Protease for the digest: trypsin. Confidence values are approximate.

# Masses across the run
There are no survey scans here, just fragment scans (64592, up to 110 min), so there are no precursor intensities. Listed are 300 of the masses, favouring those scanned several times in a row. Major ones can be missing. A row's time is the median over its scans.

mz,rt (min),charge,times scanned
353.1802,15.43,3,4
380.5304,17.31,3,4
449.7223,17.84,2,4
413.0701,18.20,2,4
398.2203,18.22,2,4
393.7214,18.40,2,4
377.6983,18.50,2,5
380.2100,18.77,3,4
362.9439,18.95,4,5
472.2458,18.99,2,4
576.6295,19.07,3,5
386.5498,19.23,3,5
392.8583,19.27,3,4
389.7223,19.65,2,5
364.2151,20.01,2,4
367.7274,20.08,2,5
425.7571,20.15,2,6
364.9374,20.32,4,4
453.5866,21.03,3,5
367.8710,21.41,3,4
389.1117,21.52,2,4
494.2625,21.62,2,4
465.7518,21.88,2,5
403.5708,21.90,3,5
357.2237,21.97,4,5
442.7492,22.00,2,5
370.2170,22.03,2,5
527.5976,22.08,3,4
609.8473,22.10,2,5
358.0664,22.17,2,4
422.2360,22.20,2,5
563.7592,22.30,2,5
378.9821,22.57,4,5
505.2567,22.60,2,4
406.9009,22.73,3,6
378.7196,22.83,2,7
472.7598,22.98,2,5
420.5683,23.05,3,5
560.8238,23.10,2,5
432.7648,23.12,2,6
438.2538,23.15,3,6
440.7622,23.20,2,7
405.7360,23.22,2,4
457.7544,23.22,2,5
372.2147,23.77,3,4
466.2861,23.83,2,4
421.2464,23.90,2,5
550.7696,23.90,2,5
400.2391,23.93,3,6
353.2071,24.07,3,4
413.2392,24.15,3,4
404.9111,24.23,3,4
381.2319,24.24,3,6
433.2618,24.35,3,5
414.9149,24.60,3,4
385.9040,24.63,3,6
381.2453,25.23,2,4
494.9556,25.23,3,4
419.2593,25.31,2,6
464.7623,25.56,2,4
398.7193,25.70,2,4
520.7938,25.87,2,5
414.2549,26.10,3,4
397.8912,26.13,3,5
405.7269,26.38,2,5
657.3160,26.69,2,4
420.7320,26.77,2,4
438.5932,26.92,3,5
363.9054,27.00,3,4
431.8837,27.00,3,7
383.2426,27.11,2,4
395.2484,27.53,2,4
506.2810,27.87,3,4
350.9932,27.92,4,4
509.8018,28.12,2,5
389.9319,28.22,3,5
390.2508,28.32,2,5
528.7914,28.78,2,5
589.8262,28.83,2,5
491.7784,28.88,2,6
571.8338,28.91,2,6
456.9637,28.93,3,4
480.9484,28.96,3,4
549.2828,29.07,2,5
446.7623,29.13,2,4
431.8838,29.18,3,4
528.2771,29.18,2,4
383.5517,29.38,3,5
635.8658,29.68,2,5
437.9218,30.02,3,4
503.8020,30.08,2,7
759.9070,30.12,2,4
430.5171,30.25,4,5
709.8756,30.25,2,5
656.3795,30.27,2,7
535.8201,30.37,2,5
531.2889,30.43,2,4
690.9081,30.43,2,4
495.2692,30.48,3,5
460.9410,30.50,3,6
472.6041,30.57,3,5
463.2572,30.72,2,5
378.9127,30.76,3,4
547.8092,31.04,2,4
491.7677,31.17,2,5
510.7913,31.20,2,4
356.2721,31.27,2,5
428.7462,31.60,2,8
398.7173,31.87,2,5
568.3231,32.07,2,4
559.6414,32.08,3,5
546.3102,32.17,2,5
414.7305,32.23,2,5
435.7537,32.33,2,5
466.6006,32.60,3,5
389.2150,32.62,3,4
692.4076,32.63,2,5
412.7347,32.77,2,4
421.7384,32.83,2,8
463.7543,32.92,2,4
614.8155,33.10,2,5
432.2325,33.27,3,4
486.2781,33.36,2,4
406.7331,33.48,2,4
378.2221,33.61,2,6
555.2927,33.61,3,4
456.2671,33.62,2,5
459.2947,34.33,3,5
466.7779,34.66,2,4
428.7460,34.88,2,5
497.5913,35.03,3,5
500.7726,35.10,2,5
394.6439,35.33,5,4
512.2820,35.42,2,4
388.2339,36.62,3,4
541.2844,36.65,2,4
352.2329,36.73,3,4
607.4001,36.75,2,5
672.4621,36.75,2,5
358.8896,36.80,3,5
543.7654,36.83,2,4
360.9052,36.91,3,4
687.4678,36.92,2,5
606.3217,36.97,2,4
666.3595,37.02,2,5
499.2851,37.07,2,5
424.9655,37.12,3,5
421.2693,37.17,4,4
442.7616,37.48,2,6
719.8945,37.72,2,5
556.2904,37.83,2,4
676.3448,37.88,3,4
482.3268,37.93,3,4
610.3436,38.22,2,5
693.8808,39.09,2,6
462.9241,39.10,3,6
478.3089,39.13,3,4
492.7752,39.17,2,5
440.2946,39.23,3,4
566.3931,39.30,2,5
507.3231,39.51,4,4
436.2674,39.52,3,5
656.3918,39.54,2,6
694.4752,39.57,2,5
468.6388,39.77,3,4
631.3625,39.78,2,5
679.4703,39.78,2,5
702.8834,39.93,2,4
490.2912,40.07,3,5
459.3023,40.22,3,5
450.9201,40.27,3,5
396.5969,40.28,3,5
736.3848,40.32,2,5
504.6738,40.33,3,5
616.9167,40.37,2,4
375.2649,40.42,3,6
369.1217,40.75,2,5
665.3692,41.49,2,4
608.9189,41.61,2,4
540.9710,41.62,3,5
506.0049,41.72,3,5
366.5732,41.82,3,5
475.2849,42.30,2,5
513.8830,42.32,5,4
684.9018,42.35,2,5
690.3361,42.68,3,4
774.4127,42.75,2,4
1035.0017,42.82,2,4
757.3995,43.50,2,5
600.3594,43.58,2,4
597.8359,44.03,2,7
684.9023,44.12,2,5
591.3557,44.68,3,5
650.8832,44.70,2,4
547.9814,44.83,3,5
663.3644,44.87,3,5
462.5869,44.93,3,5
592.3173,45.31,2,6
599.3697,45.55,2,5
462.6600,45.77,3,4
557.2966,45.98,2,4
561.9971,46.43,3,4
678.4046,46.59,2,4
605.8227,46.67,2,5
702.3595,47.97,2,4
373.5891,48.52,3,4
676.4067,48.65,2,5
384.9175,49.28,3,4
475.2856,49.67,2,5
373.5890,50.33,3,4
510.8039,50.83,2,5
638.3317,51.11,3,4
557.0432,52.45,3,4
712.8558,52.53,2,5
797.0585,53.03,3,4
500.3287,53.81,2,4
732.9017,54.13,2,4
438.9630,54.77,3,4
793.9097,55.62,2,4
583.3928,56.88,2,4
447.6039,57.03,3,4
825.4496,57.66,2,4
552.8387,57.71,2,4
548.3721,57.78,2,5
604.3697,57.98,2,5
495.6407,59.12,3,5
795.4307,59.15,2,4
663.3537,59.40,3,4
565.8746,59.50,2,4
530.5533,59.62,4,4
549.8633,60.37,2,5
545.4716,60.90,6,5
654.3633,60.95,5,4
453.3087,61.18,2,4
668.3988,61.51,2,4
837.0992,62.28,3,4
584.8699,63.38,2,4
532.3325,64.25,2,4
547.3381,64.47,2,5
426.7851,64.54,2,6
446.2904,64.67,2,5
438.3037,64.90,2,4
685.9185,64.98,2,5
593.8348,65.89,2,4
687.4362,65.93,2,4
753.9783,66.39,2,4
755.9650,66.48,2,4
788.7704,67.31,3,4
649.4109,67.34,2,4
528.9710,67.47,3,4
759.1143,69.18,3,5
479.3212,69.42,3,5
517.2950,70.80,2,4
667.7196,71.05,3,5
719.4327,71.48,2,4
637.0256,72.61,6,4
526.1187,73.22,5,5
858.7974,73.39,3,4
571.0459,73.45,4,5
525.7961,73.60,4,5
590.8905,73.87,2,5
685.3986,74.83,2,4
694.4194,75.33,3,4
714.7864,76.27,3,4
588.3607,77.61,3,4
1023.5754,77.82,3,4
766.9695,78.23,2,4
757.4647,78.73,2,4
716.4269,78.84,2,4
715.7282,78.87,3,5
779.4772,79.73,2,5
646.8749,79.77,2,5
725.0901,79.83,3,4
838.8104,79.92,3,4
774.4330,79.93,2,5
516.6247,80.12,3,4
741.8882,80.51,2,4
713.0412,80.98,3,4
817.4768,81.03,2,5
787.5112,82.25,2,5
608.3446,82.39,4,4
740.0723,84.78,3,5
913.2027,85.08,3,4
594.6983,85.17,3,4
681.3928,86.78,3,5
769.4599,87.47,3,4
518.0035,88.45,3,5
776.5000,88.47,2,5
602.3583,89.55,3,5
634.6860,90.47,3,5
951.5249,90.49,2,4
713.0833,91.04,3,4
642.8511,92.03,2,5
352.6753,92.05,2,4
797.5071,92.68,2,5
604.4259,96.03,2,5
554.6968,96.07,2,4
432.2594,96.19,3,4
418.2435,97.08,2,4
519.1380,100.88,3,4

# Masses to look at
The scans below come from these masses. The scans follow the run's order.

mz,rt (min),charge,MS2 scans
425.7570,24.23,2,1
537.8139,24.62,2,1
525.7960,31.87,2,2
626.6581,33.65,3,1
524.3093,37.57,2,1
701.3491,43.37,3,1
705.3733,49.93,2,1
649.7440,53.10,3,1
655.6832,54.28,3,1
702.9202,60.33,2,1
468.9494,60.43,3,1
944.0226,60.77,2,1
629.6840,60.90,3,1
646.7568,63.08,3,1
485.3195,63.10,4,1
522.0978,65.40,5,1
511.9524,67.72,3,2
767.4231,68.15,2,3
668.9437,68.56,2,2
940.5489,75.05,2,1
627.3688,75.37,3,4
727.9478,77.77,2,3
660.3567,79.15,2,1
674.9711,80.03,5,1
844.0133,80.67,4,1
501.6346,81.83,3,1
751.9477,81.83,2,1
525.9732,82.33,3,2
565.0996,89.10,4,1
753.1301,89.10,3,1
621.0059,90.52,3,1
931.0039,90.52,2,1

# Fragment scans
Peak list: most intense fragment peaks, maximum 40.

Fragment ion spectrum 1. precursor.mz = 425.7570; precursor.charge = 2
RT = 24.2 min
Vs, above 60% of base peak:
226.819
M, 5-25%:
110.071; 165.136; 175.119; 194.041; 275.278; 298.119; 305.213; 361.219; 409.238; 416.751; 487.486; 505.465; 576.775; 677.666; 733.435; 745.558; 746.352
Assignments: none
Rank 1: not identified

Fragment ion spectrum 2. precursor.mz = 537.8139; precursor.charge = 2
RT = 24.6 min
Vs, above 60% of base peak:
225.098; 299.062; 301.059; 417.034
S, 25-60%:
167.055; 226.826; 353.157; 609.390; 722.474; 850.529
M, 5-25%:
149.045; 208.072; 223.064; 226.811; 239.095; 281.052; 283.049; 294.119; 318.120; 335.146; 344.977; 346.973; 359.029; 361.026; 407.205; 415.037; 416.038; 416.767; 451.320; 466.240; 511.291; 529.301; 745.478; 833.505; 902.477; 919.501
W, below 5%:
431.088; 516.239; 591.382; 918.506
Assignments: b2 at 225.098, b3-H2O at 335.146, b3 at 353.157, y5-H2O 2+ at 416.767, y1 at 451.320, b4 at 466.240, prec-NH3 2+ at 529.301, y3-H2O at 591.382, y3 at 609.390, y4 at 722.474, y5-NH3 at 833.505, y5 at 850.529
Rank 1: SHQLASK(tmtpro)
Conf.: 95%

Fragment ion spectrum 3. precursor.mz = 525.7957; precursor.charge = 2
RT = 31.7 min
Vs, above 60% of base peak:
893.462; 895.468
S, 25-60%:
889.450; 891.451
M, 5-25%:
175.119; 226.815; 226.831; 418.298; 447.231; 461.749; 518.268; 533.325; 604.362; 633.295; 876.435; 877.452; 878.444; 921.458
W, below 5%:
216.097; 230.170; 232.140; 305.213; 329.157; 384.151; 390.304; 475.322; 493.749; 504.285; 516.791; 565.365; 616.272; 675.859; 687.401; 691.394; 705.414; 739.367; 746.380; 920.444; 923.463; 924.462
Assignments: y1 at 175.119, y2 at 232.140, intact tag at 305.213, y3-NH3 at 329.157, a1 at 390.304, b1 at 418.298, y4 at 447.231, b2 at 475.322, prec-H2O 2+ at 516.791, b3 at 604.362, y6-NH3 at 616.272, y6 at 633.295, b4-H2O at 687.401, b4 at 705.414
Rank 1: (tmtpro)-IGETNGR
Conf.: 80%
Also possible: (tmtpro)-IDASQGR - 20%
The evidence is split between these peptides.

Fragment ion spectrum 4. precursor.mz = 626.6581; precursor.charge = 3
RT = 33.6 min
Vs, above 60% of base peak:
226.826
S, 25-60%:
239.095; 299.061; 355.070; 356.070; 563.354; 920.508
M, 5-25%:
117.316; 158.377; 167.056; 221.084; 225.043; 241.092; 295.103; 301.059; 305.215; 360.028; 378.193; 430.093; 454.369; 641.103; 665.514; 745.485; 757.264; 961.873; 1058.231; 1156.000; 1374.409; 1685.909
Assignments: none
Rank 1: not identified

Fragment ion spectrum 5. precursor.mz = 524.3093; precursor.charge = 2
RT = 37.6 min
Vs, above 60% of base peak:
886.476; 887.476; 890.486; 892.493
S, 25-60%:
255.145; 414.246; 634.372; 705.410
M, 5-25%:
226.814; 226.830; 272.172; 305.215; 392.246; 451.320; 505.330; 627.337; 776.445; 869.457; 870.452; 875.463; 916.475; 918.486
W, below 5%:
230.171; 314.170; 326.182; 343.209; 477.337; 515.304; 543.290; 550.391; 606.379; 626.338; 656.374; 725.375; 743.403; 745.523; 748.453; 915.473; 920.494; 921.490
Assignments: y2-NH3 at 255.145, y2 at 272.172, intact tag at 305.215, int(LEA) at 314.170, y3-NH3 at 326.182, y3 at 343.209, b1 at 392.246, y4 at 414.246, a2 at 477.337, b2 at 505.330, prec-H2O 2+ at 515.304, y5 at 543.290, a3 at 606.379, b3 at 634.372, y6 at 656.374, b4 at 705.410, a5 at 748.453, b5 at 776.445
Rank 1: (tmtpro)-SLEAAPR
Conf.: 99%

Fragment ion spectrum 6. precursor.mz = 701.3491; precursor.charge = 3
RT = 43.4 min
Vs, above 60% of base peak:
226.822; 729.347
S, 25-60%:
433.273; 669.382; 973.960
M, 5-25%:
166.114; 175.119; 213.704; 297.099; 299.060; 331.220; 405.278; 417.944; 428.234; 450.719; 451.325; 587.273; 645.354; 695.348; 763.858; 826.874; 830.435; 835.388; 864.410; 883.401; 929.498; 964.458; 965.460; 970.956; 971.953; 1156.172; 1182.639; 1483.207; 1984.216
Assignments: y2 2+ at 166.114, y1 at 175.119, y2 at 331.220, a1 at 405.278, y3-H2O at 428.234, b1 at 433.273, y7 2+ at 450.719, y9 2+ at 587.273, b3 at 645.354, prec-H2O 3+ at 695.348, y12 2+ at 729.347, y14-NH3 2+ at 826.874, b5 at 830.435, y14 2+ at 835.388, y7-NH3 at 883.401, b6 at 929.498, b14 2+ at 964.458
Rank 1: (tmtpro)-QPN(deam)GQVWSPQNDDRR
Conf.: 99%

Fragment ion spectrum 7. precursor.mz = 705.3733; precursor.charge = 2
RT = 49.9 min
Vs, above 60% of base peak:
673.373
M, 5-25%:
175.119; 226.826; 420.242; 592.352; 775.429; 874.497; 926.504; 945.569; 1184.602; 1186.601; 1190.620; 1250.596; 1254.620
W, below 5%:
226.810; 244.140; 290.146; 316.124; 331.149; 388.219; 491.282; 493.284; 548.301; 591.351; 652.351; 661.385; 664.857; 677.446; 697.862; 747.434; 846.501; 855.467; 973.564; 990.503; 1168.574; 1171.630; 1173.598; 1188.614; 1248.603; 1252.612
Assignments: y1 at 175.119, y2 at 290.146, b1 at 420.242, b2 at 491.282, b3 at 548.301, b4 at 661.385, prec-CH4SO 2+ at 673.373, a5 at 747.434, b5 at 775.429, a6 at 846.501, y8-CH4SO at 855.467, b6 at 874.497, y9-CH4SO at 926.504, a7 at 945.569, b7 at 973.564, y9 at 990.503, b9-CH4SO at 1171.630
Rank 1: (tmtpro)-DAGLNVVM(ox)DR
Conf.: 90%

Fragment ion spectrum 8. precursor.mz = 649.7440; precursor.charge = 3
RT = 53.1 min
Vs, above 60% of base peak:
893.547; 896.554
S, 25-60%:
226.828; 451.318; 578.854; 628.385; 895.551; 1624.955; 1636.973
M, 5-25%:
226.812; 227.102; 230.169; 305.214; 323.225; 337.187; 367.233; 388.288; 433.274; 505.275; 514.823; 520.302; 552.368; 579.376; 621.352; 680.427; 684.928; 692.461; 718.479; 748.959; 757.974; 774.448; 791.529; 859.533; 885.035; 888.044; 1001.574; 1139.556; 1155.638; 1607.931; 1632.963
Assignments: intact tag at 305.214, b1 at 433.274, y1 at 451.318, b3 2+ at 514.823, b4 2+ at 578.854, y2 at 579.376, b5 2+ at 628.385, b6 2+ at 684.928, y3 at 692.461, b7 2+ at 748.959, y7 2+ at 757.974, y4 at 791.529
Rank 1: (tmtpro)-QYK(tmtpro)QVIQK(tmtpro)
Conf.: 99%

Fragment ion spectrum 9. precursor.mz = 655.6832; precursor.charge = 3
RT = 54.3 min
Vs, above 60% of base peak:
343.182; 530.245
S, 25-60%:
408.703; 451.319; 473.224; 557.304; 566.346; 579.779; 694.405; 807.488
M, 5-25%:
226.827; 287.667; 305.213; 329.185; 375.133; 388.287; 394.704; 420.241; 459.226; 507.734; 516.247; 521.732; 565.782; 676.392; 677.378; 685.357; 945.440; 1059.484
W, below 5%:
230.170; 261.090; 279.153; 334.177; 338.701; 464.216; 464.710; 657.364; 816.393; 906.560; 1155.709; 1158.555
Assignments: int(ME) at 261.090, b2 2+ at 279.153, intact tag at 305.213, b3-H2O 2+ at 334.177, y3-H2O 2+ at 338.701, b3 2+ at 343.182, int(MEN) at 375.133, b4 2+ at 408.703, b1 at 420.241, y1 at 451.319, b5-H2O 2+ at 464.216, b5-NH3 2+ at 464.710, b5 2+ at 473.224, b6-NH3 2+ at 521.732, b6 2+ at 530.245, b2 at 557.304, y2 at 566.346, b7 2+ at 579.779, a3 at 657.364, y3-H2O at 676.392, y3-NH3 at 677.378, b3 at 685.357, y3 at 694.405, y4 at 807.488, b4 at 816.393, y5 at 906.560, b5 at 945.440, b6 at 1059.484, b7 at 1158.555
Rank 1: (tmtpro)-DHQMENVLQDK(tmtpro)
Conf.: 99%

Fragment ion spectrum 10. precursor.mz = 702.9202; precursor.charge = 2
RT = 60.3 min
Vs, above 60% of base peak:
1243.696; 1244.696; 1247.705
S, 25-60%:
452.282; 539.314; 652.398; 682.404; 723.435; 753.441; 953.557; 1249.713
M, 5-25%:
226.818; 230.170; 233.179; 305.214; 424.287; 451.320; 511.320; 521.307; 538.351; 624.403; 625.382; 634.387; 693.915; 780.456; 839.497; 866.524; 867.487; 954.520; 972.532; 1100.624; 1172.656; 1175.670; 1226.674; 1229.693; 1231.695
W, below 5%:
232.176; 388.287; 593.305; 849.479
Assignments: intact tag at 305.214, a1 at 424.287, y1 at 451.320, b1 at 452.282, a2 at 511.320, b2-H2O at 521.307, y2 at 538.351, b2 at 539.314, a3 at 624.403, y3 at 625.382, b3-H2O at 634.387, b3 at 652.398, y4 at 682.404, prec-H2O 2+ at 693.915, b4 at 723.435, y5 at 753.441, b5 at 780.456, a6 at 839.497, b6-H2O at 849.479, y6 at 866.524, b6 at 867.487, y7 at 953.557, b7 at 954.520
Rank 1: (tmtpro)-FSIAGSSK(tmtpro)
Conf.: 99%

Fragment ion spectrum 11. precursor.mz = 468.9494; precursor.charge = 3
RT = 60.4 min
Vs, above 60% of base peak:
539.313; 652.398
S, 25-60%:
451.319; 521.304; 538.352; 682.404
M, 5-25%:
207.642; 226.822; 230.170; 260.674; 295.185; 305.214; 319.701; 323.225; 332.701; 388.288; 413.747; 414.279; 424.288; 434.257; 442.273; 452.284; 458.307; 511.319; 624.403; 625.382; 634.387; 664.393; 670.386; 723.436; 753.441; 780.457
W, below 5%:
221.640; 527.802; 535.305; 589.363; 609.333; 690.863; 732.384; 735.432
The same neutral mass as scan 10, in a different charge state and at about the same time. Shared peaks include scan 10's b3, b4, b5, y1, y2, y3, y4 and y5.
Assignments: y2-H2O 2+ at 260.674, intact tag at 305.214, y4-H2O 2+ at 332.701, a1 at 424.288, y1 at 451.319, b1 at 452.284, a2 at 511.319, b2-H2O at 521.304, y2 at 538.352, b2 at 539.313, a3 at 624.403, y3 at 625.382, b3-H2O at 634.387, b3 at 652.398, y4-H2O at 664.393, y4 at 682.404, b4 at 723.436, y5-H2O at 735.432, y5 at 753.441, b5 at 780.457
Rank 1: (tmtpro)-FSIAGSSK(tmtpro)
Conf.: 99%

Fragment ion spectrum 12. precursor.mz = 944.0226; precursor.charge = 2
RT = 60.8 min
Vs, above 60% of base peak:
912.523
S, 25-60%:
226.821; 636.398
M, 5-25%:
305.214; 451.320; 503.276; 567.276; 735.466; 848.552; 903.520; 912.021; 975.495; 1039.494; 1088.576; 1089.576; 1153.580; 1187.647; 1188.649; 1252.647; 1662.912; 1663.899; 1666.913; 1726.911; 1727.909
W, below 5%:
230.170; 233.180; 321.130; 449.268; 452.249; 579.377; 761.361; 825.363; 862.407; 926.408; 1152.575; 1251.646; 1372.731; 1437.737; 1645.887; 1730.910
Assignments: intact tag at 305.214, y1 at 451.320, b1 at 452.249, b2-CH4SO at 503.276, b2 at 567.276, y2 at 579.377, y3 at 636.398, y4 at 735.466, b4-CH4SO at 761.361, b4 at 825.363, y5 at 848.552, b5-CH4SO at 862.407, prec-CH4SO 2+ at 912.021, b5 at 926.408, b6-CH4SO at 975.495, b6 at 1039.494, b7-CH4SO at 1088.576, b7 at 1152.575, b8-CH4SO at 1187.647, b8-CH4SO 13C at 1188.649, b8 at 1251.646, b8 13C at 1252.647, b10-CH4SO at 1372.731
Rank 1: (tmtpro)-M(ox)DEETLIVGQK(tmtpro)
Conf.: 99%

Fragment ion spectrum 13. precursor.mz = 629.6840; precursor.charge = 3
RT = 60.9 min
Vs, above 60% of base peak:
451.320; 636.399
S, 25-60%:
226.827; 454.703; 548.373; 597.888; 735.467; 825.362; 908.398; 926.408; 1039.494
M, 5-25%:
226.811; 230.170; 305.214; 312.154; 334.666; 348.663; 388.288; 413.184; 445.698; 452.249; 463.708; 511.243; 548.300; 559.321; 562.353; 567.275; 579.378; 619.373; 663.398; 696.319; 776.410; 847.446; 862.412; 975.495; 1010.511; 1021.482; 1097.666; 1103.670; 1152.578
The same neutral mass as scan 12, in a different charge state and at about the same time. Shared peaks include that scan's b4, b5, b6, b7, y1, y2, y3 and y4.
Assignments: intact tag at 305.214, y1 at 451.320, b1 at 452.249, y2-NH3 at 562.353, b2 at 567.275, y2 at 579.378, y3-NH3 at 619.373, y3 at 636.399, b3 at 696.319, y4 at 735.467, b4 at 825.362, b5-CH4SO at 862.412, b5-H2O at 908.398, b5 at 926.408, b6-CH4SO at 975.495, b6-H2O at 1021.482, b6 at 1039.494, b7 at 1152.578
Rank 1: (tmtpro)-M(ox)DEETLIVGQK(tmtpro)
Conf.: 99%

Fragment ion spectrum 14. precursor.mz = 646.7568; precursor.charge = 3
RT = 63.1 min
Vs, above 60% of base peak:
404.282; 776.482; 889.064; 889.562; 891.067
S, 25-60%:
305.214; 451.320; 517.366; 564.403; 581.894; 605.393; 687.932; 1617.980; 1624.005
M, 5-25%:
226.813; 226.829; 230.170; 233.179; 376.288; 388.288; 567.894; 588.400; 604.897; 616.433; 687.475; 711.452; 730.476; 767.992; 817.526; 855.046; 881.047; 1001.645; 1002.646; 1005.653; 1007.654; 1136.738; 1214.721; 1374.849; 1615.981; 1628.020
Assignments: intact tag at 305.214, a1 at 376.288, b1 at 404.282, y1 at 451.320, b2 at 517.366, y2 at 564.403, b5 2+ at 581.894, y5 2+ at 604.897, b3 at 616.433, b7 2+ at 687.932, y7 2+ at 711.452, b4 at 730.476, y8 2+ at 767.992, y4 at 776.482, b7 at 1374.849
Rank 1: (tmtpro)-VIVNK(tmtpro)PDLK(tmtpro)
Conf.: 99%

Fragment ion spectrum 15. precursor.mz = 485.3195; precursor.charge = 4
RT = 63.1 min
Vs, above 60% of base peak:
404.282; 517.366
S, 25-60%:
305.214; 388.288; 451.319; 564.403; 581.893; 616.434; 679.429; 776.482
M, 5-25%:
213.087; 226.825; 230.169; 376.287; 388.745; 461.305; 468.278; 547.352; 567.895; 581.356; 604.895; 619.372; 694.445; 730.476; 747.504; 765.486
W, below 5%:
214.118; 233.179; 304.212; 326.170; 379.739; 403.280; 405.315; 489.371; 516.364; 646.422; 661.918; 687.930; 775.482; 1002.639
The same neutral mass as scan 14, in a different charge state and at about the same time. Shared peaks include that scan's b3, b4, b5 2+, b7 2+, y1, y2, y4 and y5 2+.
Assignments: int(PD) at 213.087, int(VN) at 214.118, intact tag at 305.214, int(PDL) at 326.170, a1 at 376.287, y4-H2O 2+ at 379.739, y4 2+ at 388.745, b1 at 404.282, y1 at 451.319, a2 at 489.371, b2 at 517.366, int(NK(tmtpro)) at 547.352, y2 at 564.403, b5 2+ at 581.893, y5 2+ at 604.895, b3 at 616.434, int(VNK(tmtpro)) at 646.422, y6 2+ at 661.918, y3 at 679.429, b7 2+ at 687.930, b4 at 730.476, y4 at 776.482
Rank 1: (tmtpro)-VIVNK(tmtpro)PDLK(tmtpro)
Conf.: 99%

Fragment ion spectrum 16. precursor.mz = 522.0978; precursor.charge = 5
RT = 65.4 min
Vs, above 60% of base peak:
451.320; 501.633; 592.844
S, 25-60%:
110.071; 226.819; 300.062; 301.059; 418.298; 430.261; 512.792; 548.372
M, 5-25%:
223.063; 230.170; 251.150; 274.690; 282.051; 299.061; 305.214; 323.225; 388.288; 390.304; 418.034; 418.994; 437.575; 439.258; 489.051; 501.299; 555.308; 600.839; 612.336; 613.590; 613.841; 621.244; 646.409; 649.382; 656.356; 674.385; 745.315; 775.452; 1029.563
Assignments: none
Rank 1: no confident match

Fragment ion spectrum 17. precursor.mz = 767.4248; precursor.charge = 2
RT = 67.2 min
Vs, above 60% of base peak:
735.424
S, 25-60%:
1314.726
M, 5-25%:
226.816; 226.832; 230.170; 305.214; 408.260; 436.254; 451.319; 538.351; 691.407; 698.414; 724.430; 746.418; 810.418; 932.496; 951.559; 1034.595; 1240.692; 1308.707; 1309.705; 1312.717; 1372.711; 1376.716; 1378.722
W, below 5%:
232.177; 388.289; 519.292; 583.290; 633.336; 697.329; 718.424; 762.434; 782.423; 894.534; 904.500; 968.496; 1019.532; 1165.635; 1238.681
Assignments: intact tag at 305.214, a1 at 408.260, b1 at 436.254, y1 at 451.319, b2-CH4SO at 519.292, y2 at 538.351, b2 at 583.290, b4-CH4SO at 633.336, b4 at 697.329, y3 at 724.430, prec-CH4SO 2+ at 735.424, b5-CH4SO at 746.418, a5 at 782.423, b5 at 810.418, y5 at 894.534, b6-CH4SO at 932.496, y6 at 951.559, b7-CH4SO at 1019.532, y7-CH4SO at 1034.595
Rank 1: (tmtpro)-MM(ox)GGLWSK(tmtpro)
Conf.: 95%

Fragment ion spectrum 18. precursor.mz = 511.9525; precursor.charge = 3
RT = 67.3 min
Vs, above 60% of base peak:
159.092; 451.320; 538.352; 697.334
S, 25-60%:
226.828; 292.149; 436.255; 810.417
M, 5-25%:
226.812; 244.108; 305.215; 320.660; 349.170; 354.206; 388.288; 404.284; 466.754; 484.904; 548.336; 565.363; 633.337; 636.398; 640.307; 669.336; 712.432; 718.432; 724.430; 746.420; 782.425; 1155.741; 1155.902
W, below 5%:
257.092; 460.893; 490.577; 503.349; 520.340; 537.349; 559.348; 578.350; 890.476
The same neutral mass as scan 17, in a different charge state and at about the same time. Shared peaks include scan 17's b1, b4, b5, y1, y2 and y3.
Assignments: immonium W at 159.092, intact tag at 305.215, y3-NH3 2+ at 354.206, b1 at 436.255, y1 at 451.320, y2-H2O at 520.340, y2 at 538.352, b4-CH4SO at 633.337, b3 at 640.307, a4 at 669.336, b4 at 697.334, y3 at 724.430, b5-CH4SO at 746.420, a5 at 782.425, b5 at 810.417
Rank 1: (tmtpro)-MM(ox)GGLWSK(tmtpro)
Conf.: 98%

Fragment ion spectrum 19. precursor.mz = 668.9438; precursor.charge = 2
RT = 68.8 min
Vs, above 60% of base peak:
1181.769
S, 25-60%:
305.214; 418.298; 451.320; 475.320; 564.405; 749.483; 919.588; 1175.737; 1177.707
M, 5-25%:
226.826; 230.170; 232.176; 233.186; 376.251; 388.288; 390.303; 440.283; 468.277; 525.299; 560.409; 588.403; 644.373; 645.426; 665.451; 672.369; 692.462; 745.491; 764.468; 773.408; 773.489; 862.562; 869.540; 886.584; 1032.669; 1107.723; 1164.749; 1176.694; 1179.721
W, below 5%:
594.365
Assignments: intact tag at 305.214, a1 at 390.303, b1 at 418.298, y1 at 451.320, b2 at 475.320, a3 at 560.409, y2 at 564.405, b3 at 588.403, b4 at 645.426, y3 at 692.462, a5 at 745.491, y4 at 749.483, b5 at 773.489, y5 at 862.562, b6-NH3 at 869.540, y6 at 919.588
Rank 1: (tmtpro)-LGIGQLK(tmtpro)
Conf.: 99%

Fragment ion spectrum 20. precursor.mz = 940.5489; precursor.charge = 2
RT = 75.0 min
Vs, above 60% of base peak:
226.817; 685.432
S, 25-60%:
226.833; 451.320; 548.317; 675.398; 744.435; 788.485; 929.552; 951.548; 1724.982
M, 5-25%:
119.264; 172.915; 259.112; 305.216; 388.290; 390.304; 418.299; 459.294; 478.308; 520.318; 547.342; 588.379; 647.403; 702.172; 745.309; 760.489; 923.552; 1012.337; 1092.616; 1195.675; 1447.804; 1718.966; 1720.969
Assignments: intact tag at 305.216, a1 at 390.304, b1 at 418.299, y1 at 451.320, b2 at 547.342, y2 at 588.379, a3 at 647.403, b3 at 675.398, y3 at 685.432, a4 at 760.489, b4 at 788.485, a5 at 923.552, y5 at 929.552, b5 at 951.548, y6 at 1092.616, b7 at 1195.675
Rank 1: (tmtpro)-IEQLYPFPHK(tmtpro)
Conf.: 99%

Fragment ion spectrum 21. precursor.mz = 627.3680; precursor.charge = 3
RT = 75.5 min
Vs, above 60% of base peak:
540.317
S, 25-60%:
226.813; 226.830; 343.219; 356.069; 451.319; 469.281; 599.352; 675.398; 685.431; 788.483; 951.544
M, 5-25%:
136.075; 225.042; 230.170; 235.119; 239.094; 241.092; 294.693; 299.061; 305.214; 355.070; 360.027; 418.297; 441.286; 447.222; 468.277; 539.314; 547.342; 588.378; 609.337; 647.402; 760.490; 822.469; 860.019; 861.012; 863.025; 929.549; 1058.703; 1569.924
The same neutral mass as scan 20, at another charge. Recurring here: that scan's b2, b3, b4, b5, y1, y2, y3 and y5.
Assignments: immonium Y at 136.075, int(PH) at 235.119, y2 2+ at 294.693, intact tag at 305.214, y3 2+ at 343.219, b1 at 418.297, y1 at 451.319, b2 at 547.342, y2 at 588.378, a3 at 647.402, b3 at 675.398, y3 at 685.431, a4 at 760.490, b4 at 788.483, y5 at 929.549, b5 at 951.544
Rank 1: (tmtpro)-IEQLYPFPHK(tmtpro)
Conf.: 99%

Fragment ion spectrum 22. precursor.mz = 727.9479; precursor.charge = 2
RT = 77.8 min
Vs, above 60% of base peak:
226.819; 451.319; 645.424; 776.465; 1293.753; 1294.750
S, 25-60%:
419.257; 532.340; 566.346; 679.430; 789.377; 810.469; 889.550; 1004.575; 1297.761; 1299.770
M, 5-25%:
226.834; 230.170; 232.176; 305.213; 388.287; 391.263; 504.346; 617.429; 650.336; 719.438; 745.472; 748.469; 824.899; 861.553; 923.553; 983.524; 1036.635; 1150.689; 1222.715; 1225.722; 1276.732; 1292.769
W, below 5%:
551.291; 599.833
Assignments: intact tag at 305.213, a1 at 391.263, b1 at 419.257, y1 at 451.319, a2 at 504.346, b2 at 532.340, y2 at 566.346, a3 at 617.429, b3 at 645.424, y3 at 679.430, prec-NH3 2+ at 719.438, a4 at 748.469, b4 at 776.465, y4 at 810.469, a5 at 861.553, b5 at 889.550, y5 at 923.553, b6 at 1004.575, y6 at 1036.635
Rank 1: (tmtpro)-NLLMLDK(tmtpro)
Conf.: 99%

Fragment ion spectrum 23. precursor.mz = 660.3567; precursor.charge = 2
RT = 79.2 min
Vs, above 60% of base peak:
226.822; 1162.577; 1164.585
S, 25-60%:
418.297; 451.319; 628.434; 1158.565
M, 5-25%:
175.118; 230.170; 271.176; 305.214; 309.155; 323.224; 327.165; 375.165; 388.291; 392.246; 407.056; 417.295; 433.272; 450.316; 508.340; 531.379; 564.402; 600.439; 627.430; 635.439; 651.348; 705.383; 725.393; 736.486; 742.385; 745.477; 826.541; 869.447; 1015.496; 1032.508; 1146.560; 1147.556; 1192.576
Assignments: y1 at 175.118, y2-NH3 at 271.176, intact tag at 305.214, b1 at 392.246, prec-H2O 2+ at 651.348, b3 at 725.393, y6 at 742.385, b5 at 869.447, b6 at 1032.508
Rank 1: (tmtpro)-SWFGSYLR
Conf.: 90%

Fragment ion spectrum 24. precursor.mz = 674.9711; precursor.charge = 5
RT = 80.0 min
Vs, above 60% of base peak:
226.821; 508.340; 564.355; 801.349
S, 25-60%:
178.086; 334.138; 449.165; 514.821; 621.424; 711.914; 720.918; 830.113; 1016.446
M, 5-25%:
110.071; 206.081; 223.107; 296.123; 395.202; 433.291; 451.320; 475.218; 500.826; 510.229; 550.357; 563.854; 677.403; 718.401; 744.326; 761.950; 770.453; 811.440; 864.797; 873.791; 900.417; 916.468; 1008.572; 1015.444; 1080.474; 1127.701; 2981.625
Assignments: immonium H at 110.071, b3 2+ at 433.291, y1 at 451.320, y2 at 508.340, b4 2+ at 514.821, b5 2+ at 564.355, y3 at 621.424, b7 2+ at 677.403, b8-H2O 2+ at 711.914, b14 3+ at 718.401, b8 2+ at 720.918, b9 2+ at 770.453, b17 3+ at 830.113, b18 3+ at 873.791, y13 2+ at 916.468, b13 2+ at 1008.572, b5 at 1127.701
Rank 1: (tmtpro)-K(tmtpro)AGYVPESVPLEHHMFGMMLGK(tmtpro)
Conf.: 99%

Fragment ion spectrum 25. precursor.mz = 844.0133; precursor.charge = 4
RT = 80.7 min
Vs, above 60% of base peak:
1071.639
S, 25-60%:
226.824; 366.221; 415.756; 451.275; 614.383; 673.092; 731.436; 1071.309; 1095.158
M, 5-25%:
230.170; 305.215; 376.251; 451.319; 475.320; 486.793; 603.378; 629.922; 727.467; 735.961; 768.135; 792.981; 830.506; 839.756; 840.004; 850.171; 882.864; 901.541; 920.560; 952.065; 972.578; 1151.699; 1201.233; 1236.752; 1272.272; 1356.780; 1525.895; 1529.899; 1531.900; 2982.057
Assignments: intact tag at 305.215, b1 at 376.251, y1 at 451.319, b2 at 475.320, b3 at 603.378, y2 at 614.383, y5 2+ at 629.922, y9 3+ at 673.092, y3 at 727.467, b4 at 731.436, y7 2+ at 735.961, y12 3+ at 768.135, y8 2+ at 792.981, b5 at 830.506, prec-NH3 4+ at 839.756, prec-NH3 4+ 13C at 840.004, b17 3+ at 882.864, b6 at 901.541, b18 3+ at 920.560, b13 2+ at 952.065, b7 at 972.578, b8 at 1071.639, y11 2+ at 1095.158, y12 2+ at 1151.699, y13 2+ at 1201.233, y14 2+ at 1236.752, y15 2+ at 1272.272, b11 at 1356.780
Rank 1: (tmtpro)-AVQQVAAVLGDK(tmtpro)NPDK(tmtpro)VIYK(tmtpro)
Conf.: 99%

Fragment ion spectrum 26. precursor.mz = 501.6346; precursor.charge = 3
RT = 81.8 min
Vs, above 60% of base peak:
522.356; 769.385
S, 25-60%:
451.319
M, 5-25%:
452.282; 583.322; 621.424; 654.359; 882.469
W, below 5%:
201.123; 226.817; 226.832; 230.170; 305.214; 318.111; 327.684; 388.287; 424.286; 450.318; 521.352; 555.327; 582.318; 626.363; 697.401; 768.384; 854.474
Assignments: intact tag at 305.214, int(MAD) at 318.111, a1 at 424.286, y1 at 451.319, b1 at 452.282, y2 at 522.356, a2 at 555.327, b2 at 583.322, y3 at 621.424, a3 at 626.363, b3 at 654.359, b4 at 769.385, a5 at 854.474, b5 at 882.469
Rank 1: (tmtpro)-FMADLVAK(tmtpro)
Conf.: 99%

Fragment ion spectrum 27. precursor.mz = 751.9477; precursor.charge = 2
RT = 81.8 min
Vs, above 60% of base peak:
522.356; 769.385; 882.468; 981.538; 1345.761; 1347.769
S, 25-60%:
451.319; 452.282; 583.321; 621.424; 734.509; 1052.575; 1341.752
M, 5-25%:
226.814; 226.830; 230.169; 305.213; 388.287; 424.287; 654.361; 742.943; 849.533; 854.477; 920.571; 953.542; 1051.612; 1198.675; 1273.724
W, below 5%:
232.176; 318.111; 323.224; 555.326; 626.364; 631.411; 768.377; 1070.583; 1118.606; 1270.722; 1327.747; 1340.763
Same neutral mass as scan 26, in a different charge state and at about the same time. Recurring here: scan 26's b1, b2, b3, b4, b5, y1, y2 and y3.
Assignments: intact tag at 305.213, int(MAD) at 318.111, a1 at 424.287, y1 at 451.319, b1 at 452.282, y2 at 522.356, a2 at 555.326, b2 at 583.321, y3 at 621.424, a3 at 626.364, b3 at 654.361, y4 at 734.509, prec-H2O 2+ at 742.943, b4 at 769.385, y5 at 849.533, a5 at 854.477, b5 at 882.468, y6 at 920.571, a6 at 953.542, b6 at 981.538, y7 at 1051.612, b7 at 1052.575
Rank 1: (tmtpro)-FMADLVAK(tmtpro)
Conf.: 99%

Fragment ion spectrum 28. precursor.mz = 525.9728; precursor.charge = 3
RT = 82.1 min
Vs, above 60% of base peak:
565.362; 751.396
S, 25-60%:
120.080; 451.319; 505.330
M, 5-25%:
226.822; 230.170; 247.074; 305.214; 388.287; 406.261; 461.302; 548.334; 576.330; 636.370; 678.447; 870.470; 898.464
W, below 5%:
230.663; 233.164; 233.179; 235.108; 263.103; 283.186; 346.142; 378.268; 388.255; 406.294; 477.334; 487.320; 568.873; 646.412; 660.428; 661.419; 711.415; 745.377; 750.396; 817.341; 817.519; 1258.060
Assignments: immonium F at 120.080, int(DF-CO) at 235.108, int(MD) at 247.074, int(DF) at 263.103, y2 2+ at 283.186, intact tag at 305.214, int(VMD) at 346.142, a1 at 378.268, b1 at 406.261, y1 at 451.319, a2 at 477.334, b2-H2O at 487.320, b2 at 505.330, y2-NH3 at 548.334, y2 at 565.362, b3 at 636.370, y3-NH3 at 661.419, y3 at 678.447, b4 at 751.396, a5 at 870.470, b5 at 898.464
Rank 1: (tmtpro)-TVMDFLNK(tmtpro)
Conf.: 99%

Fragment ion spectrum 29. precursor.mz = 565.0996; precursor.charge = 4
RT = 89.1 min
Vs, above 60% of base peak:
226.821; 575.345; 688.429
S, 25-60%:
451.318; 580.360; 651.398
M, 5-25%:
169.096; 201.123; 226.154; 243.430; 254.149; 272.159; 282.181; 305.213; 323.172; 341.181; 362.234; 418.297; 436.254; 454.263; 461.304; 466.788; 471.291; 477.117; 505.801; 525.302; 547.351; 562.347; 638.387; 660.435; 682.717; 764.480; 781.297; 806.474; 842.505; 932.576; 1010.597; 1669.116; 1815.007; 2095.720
Assignments: int(PA) at 169.096, int(SI) at 201.123, int(PGV) at 254.149, int(SIA) at 272.159, int(ALP) at 282.181, intact tag at 305.213, int(PGVS) at 341.181, b1 at 362.234, y1 at 451.318, int(PGVSI) at 454.263, b2 at 461.304, y6 2+ at 466.788, int(PGVSIA) at 525.302, a3 at 547.351, y2-H2O at 562.347, b3 at 575.345, y2 at 580.360, y3 at 651.398, a4 at 660.435, b4 at 688.429, y4 at 764.480, b6 at 842.505, y6 at 932.576, b8-H2O at 1010.597
Rank 1: (tmtpro)-GVNLPGVSIALPALAEK(tmtpro)
Conf.: 99%

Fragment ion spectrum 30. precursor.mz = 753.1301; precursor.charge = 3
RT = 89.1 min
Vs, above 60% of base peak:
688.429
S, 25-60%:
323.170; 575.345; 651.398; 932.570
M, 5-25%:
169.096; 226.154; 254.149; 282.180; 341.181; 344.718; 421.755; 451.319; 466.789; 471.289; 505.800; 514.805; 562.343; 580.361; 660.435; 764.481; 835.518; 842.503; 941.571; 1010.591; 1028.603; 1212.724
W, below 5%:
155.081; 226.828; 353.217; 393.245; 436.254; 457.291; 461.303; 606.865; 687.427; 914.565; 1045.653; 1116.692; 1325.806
Same neutral mass as scan 29, in a different charge state and at about the same time. Recurring here: that scan's b4, b6, y1, y2, y3, y4, y6 and y6 2+.
Assignments: int(PG) at 155.081, int(PA) at 169.096, int(PGV) at 254.149, int(ALP) at 282.180, int(PGVS) at 341.181, int(ALPA) at 353.217, y1 at 451.319, b2 at 461.303, y6 2+ at 466.789, b3 at 575.345, y2 at 580.361, y3 at 651.398, a4 at 660.435, b4 at 688.429, y4 at 764.481, y5 at 835.518, b6 at 842.503, y6-H2O at 914.565, y6 at 932.570, b7 at 941.571, b8-H2O at 1010.591, b8 at 1028.603, y7 at 1045.653, y8 at 1116.692, b10 at 1212.724, b11 at 1325.806
Rank 1: (tmtpro)-GVNLPGVSIALPALAEK(tmtpro)
Conf.: 99%

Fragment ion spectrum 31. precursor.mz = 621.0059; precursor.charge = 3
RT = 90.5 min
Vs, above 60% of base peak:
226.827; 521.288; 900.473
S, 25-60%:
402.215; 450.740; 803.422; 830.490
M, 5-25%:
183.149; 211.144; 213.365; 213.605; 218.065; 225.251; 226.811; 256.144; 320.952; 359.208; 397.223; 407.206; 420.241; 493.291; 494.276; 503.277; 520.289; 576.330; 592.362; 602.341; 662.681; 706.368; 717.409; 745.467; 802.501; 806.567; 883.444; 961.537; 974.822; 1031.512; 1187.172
Assignments: int(PL-CO) at 183.149, int(PL) at 211.144, int(PWL) at 397.223, y6 2+ at 402.215, y3 at 407.206, b1 at 420.241, y7 2+ at 450.740, a2 at 493.291, int(PPWL) at 494.276, b2-H2O at 503.277, y4 at 520.289, b2 at 521.288, a3 at 592.362, b3-H2O at 602.341, y5 at 706.368, b4 at 717.409, a5 at 802.501, y6 at 803.422, b5 at 830.490, y7-NH3 at 883.444, y7 at 900.473, b6 at 961.537, y8 at 1031.512
Rank 1: (tmtpro)-DTVPLMPPWLMTR
Conf.: 99%

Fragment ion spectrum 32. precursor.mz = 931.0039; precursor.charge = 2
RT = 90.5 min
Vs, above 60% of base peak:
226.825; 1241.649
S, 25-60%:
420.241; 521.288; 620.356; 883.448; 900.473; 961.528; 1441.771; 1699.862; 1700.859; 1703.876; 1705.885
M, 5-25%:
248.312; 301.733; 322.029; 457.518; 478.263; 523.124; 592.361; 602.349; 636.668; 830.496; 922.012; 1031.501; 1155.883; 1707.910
The same neutral mass as scan 31, in a different charge state and at about the same time. Shared peaks include that scan's b1, b2, b5, b6 and y7.
Assignments: b1 at 420.241, b2 at 521.288, a3 at 592.361, b3-H2O at 602.349, b3 at 620.356, b5 at 830.496, y7-NH3 at 883.448, y7 at 900.473, b6 at 961.528, y10 at 1241.649, y12 at 1441.771
Rank 1: (tmtpro)-DTVPLMPPWLMTR
Conf.: 90%

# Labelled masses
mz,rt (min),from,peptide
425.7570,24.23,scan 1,no label
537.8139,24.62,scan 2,SHQLASK(tmtpro)
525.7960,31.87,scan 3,(tmtpro)-IGETNGR (uncertain)
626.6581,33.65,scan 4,no label
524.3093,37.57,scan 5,(tmtpro)-SLEAAPR
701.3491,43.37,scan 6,(tmtpro)-QPN(deam)GQVWSPQNDDRR
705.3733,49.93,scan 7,(tmtpro)-DAGLNVVM(ox)DR
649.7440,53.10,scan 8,(tmtpro)-QYK(tmtpro)QVIQK(tmtpro)
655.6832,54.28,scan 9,(tmtpro)-DHQMENVLQDK(tmtpro)
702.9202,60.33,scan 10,(tmtpro)-FSIAGSSK(tmtpro)
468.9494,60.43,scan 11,(tmtpro)-FSIAGSSK(tmtpro)
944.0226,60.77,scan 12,(tmtpro)-M(ox)DEETLIVGQK(tmtpro)
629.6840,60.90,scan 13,(tmtpro)-M(ox)DEETLIVGQK(tmtpro)
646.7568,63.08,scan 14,(tmtpro)-VIVNK(tmtpro)PDLK(tmtpro)
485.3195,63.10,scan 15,(tmtpro)-VIVNK(tmtpro)PDLK(tmtpro)
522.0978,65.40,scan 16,no label
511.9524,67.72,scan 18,(tmtpro)-MM(ox)GGLWSK(tmtpro)
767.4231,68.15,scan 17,(tmtpro)-MM(ox)GGLWSK(tmtpro)
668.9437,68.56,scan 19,(tmtpro)-LGIGQLK(tmtpro)
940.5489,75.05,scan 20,(tmtpro)-IEQLYPFPHK(tmtpro)
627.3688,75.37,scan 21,(tmtpro)-IEQLYPFPHK(tmtpro)
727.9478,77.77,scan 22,(tmtpro)-NLLMLDK(tmtpro)
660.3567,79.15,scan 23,(tmtpro)-SWFGSYLR
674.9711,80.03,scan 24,(tmtpro)-K(tmtpro)AGYVPESVPLEHHMFGMMLGK(tmtpro)
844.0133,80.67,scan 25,(tmtpro)-AVQQVAAVLGDK(tmtpro)NPDK(tmtpro)VIYK(tmtpro)
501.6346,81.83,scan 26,(tmtpro)-FMADLVAK(tmtpro)
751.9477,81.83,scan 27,(tmtpro)-FMADLVAK(tmtpro)
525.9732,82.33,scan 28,(tmtpro)-TVMDFLNK(tmtpro)
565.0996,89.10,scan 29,(tmtpro)-GVNLPGVSIALPALAEK(tmtpro)
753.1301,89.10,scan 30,(tmtpro)-GVNLPGVSIALPALAEK(tmtpro)
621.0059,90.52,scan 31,(tmtpro)-DTVPLMPPWLMTR
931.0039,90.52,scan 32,(tmtpro)-DTVPLMPPWLMTR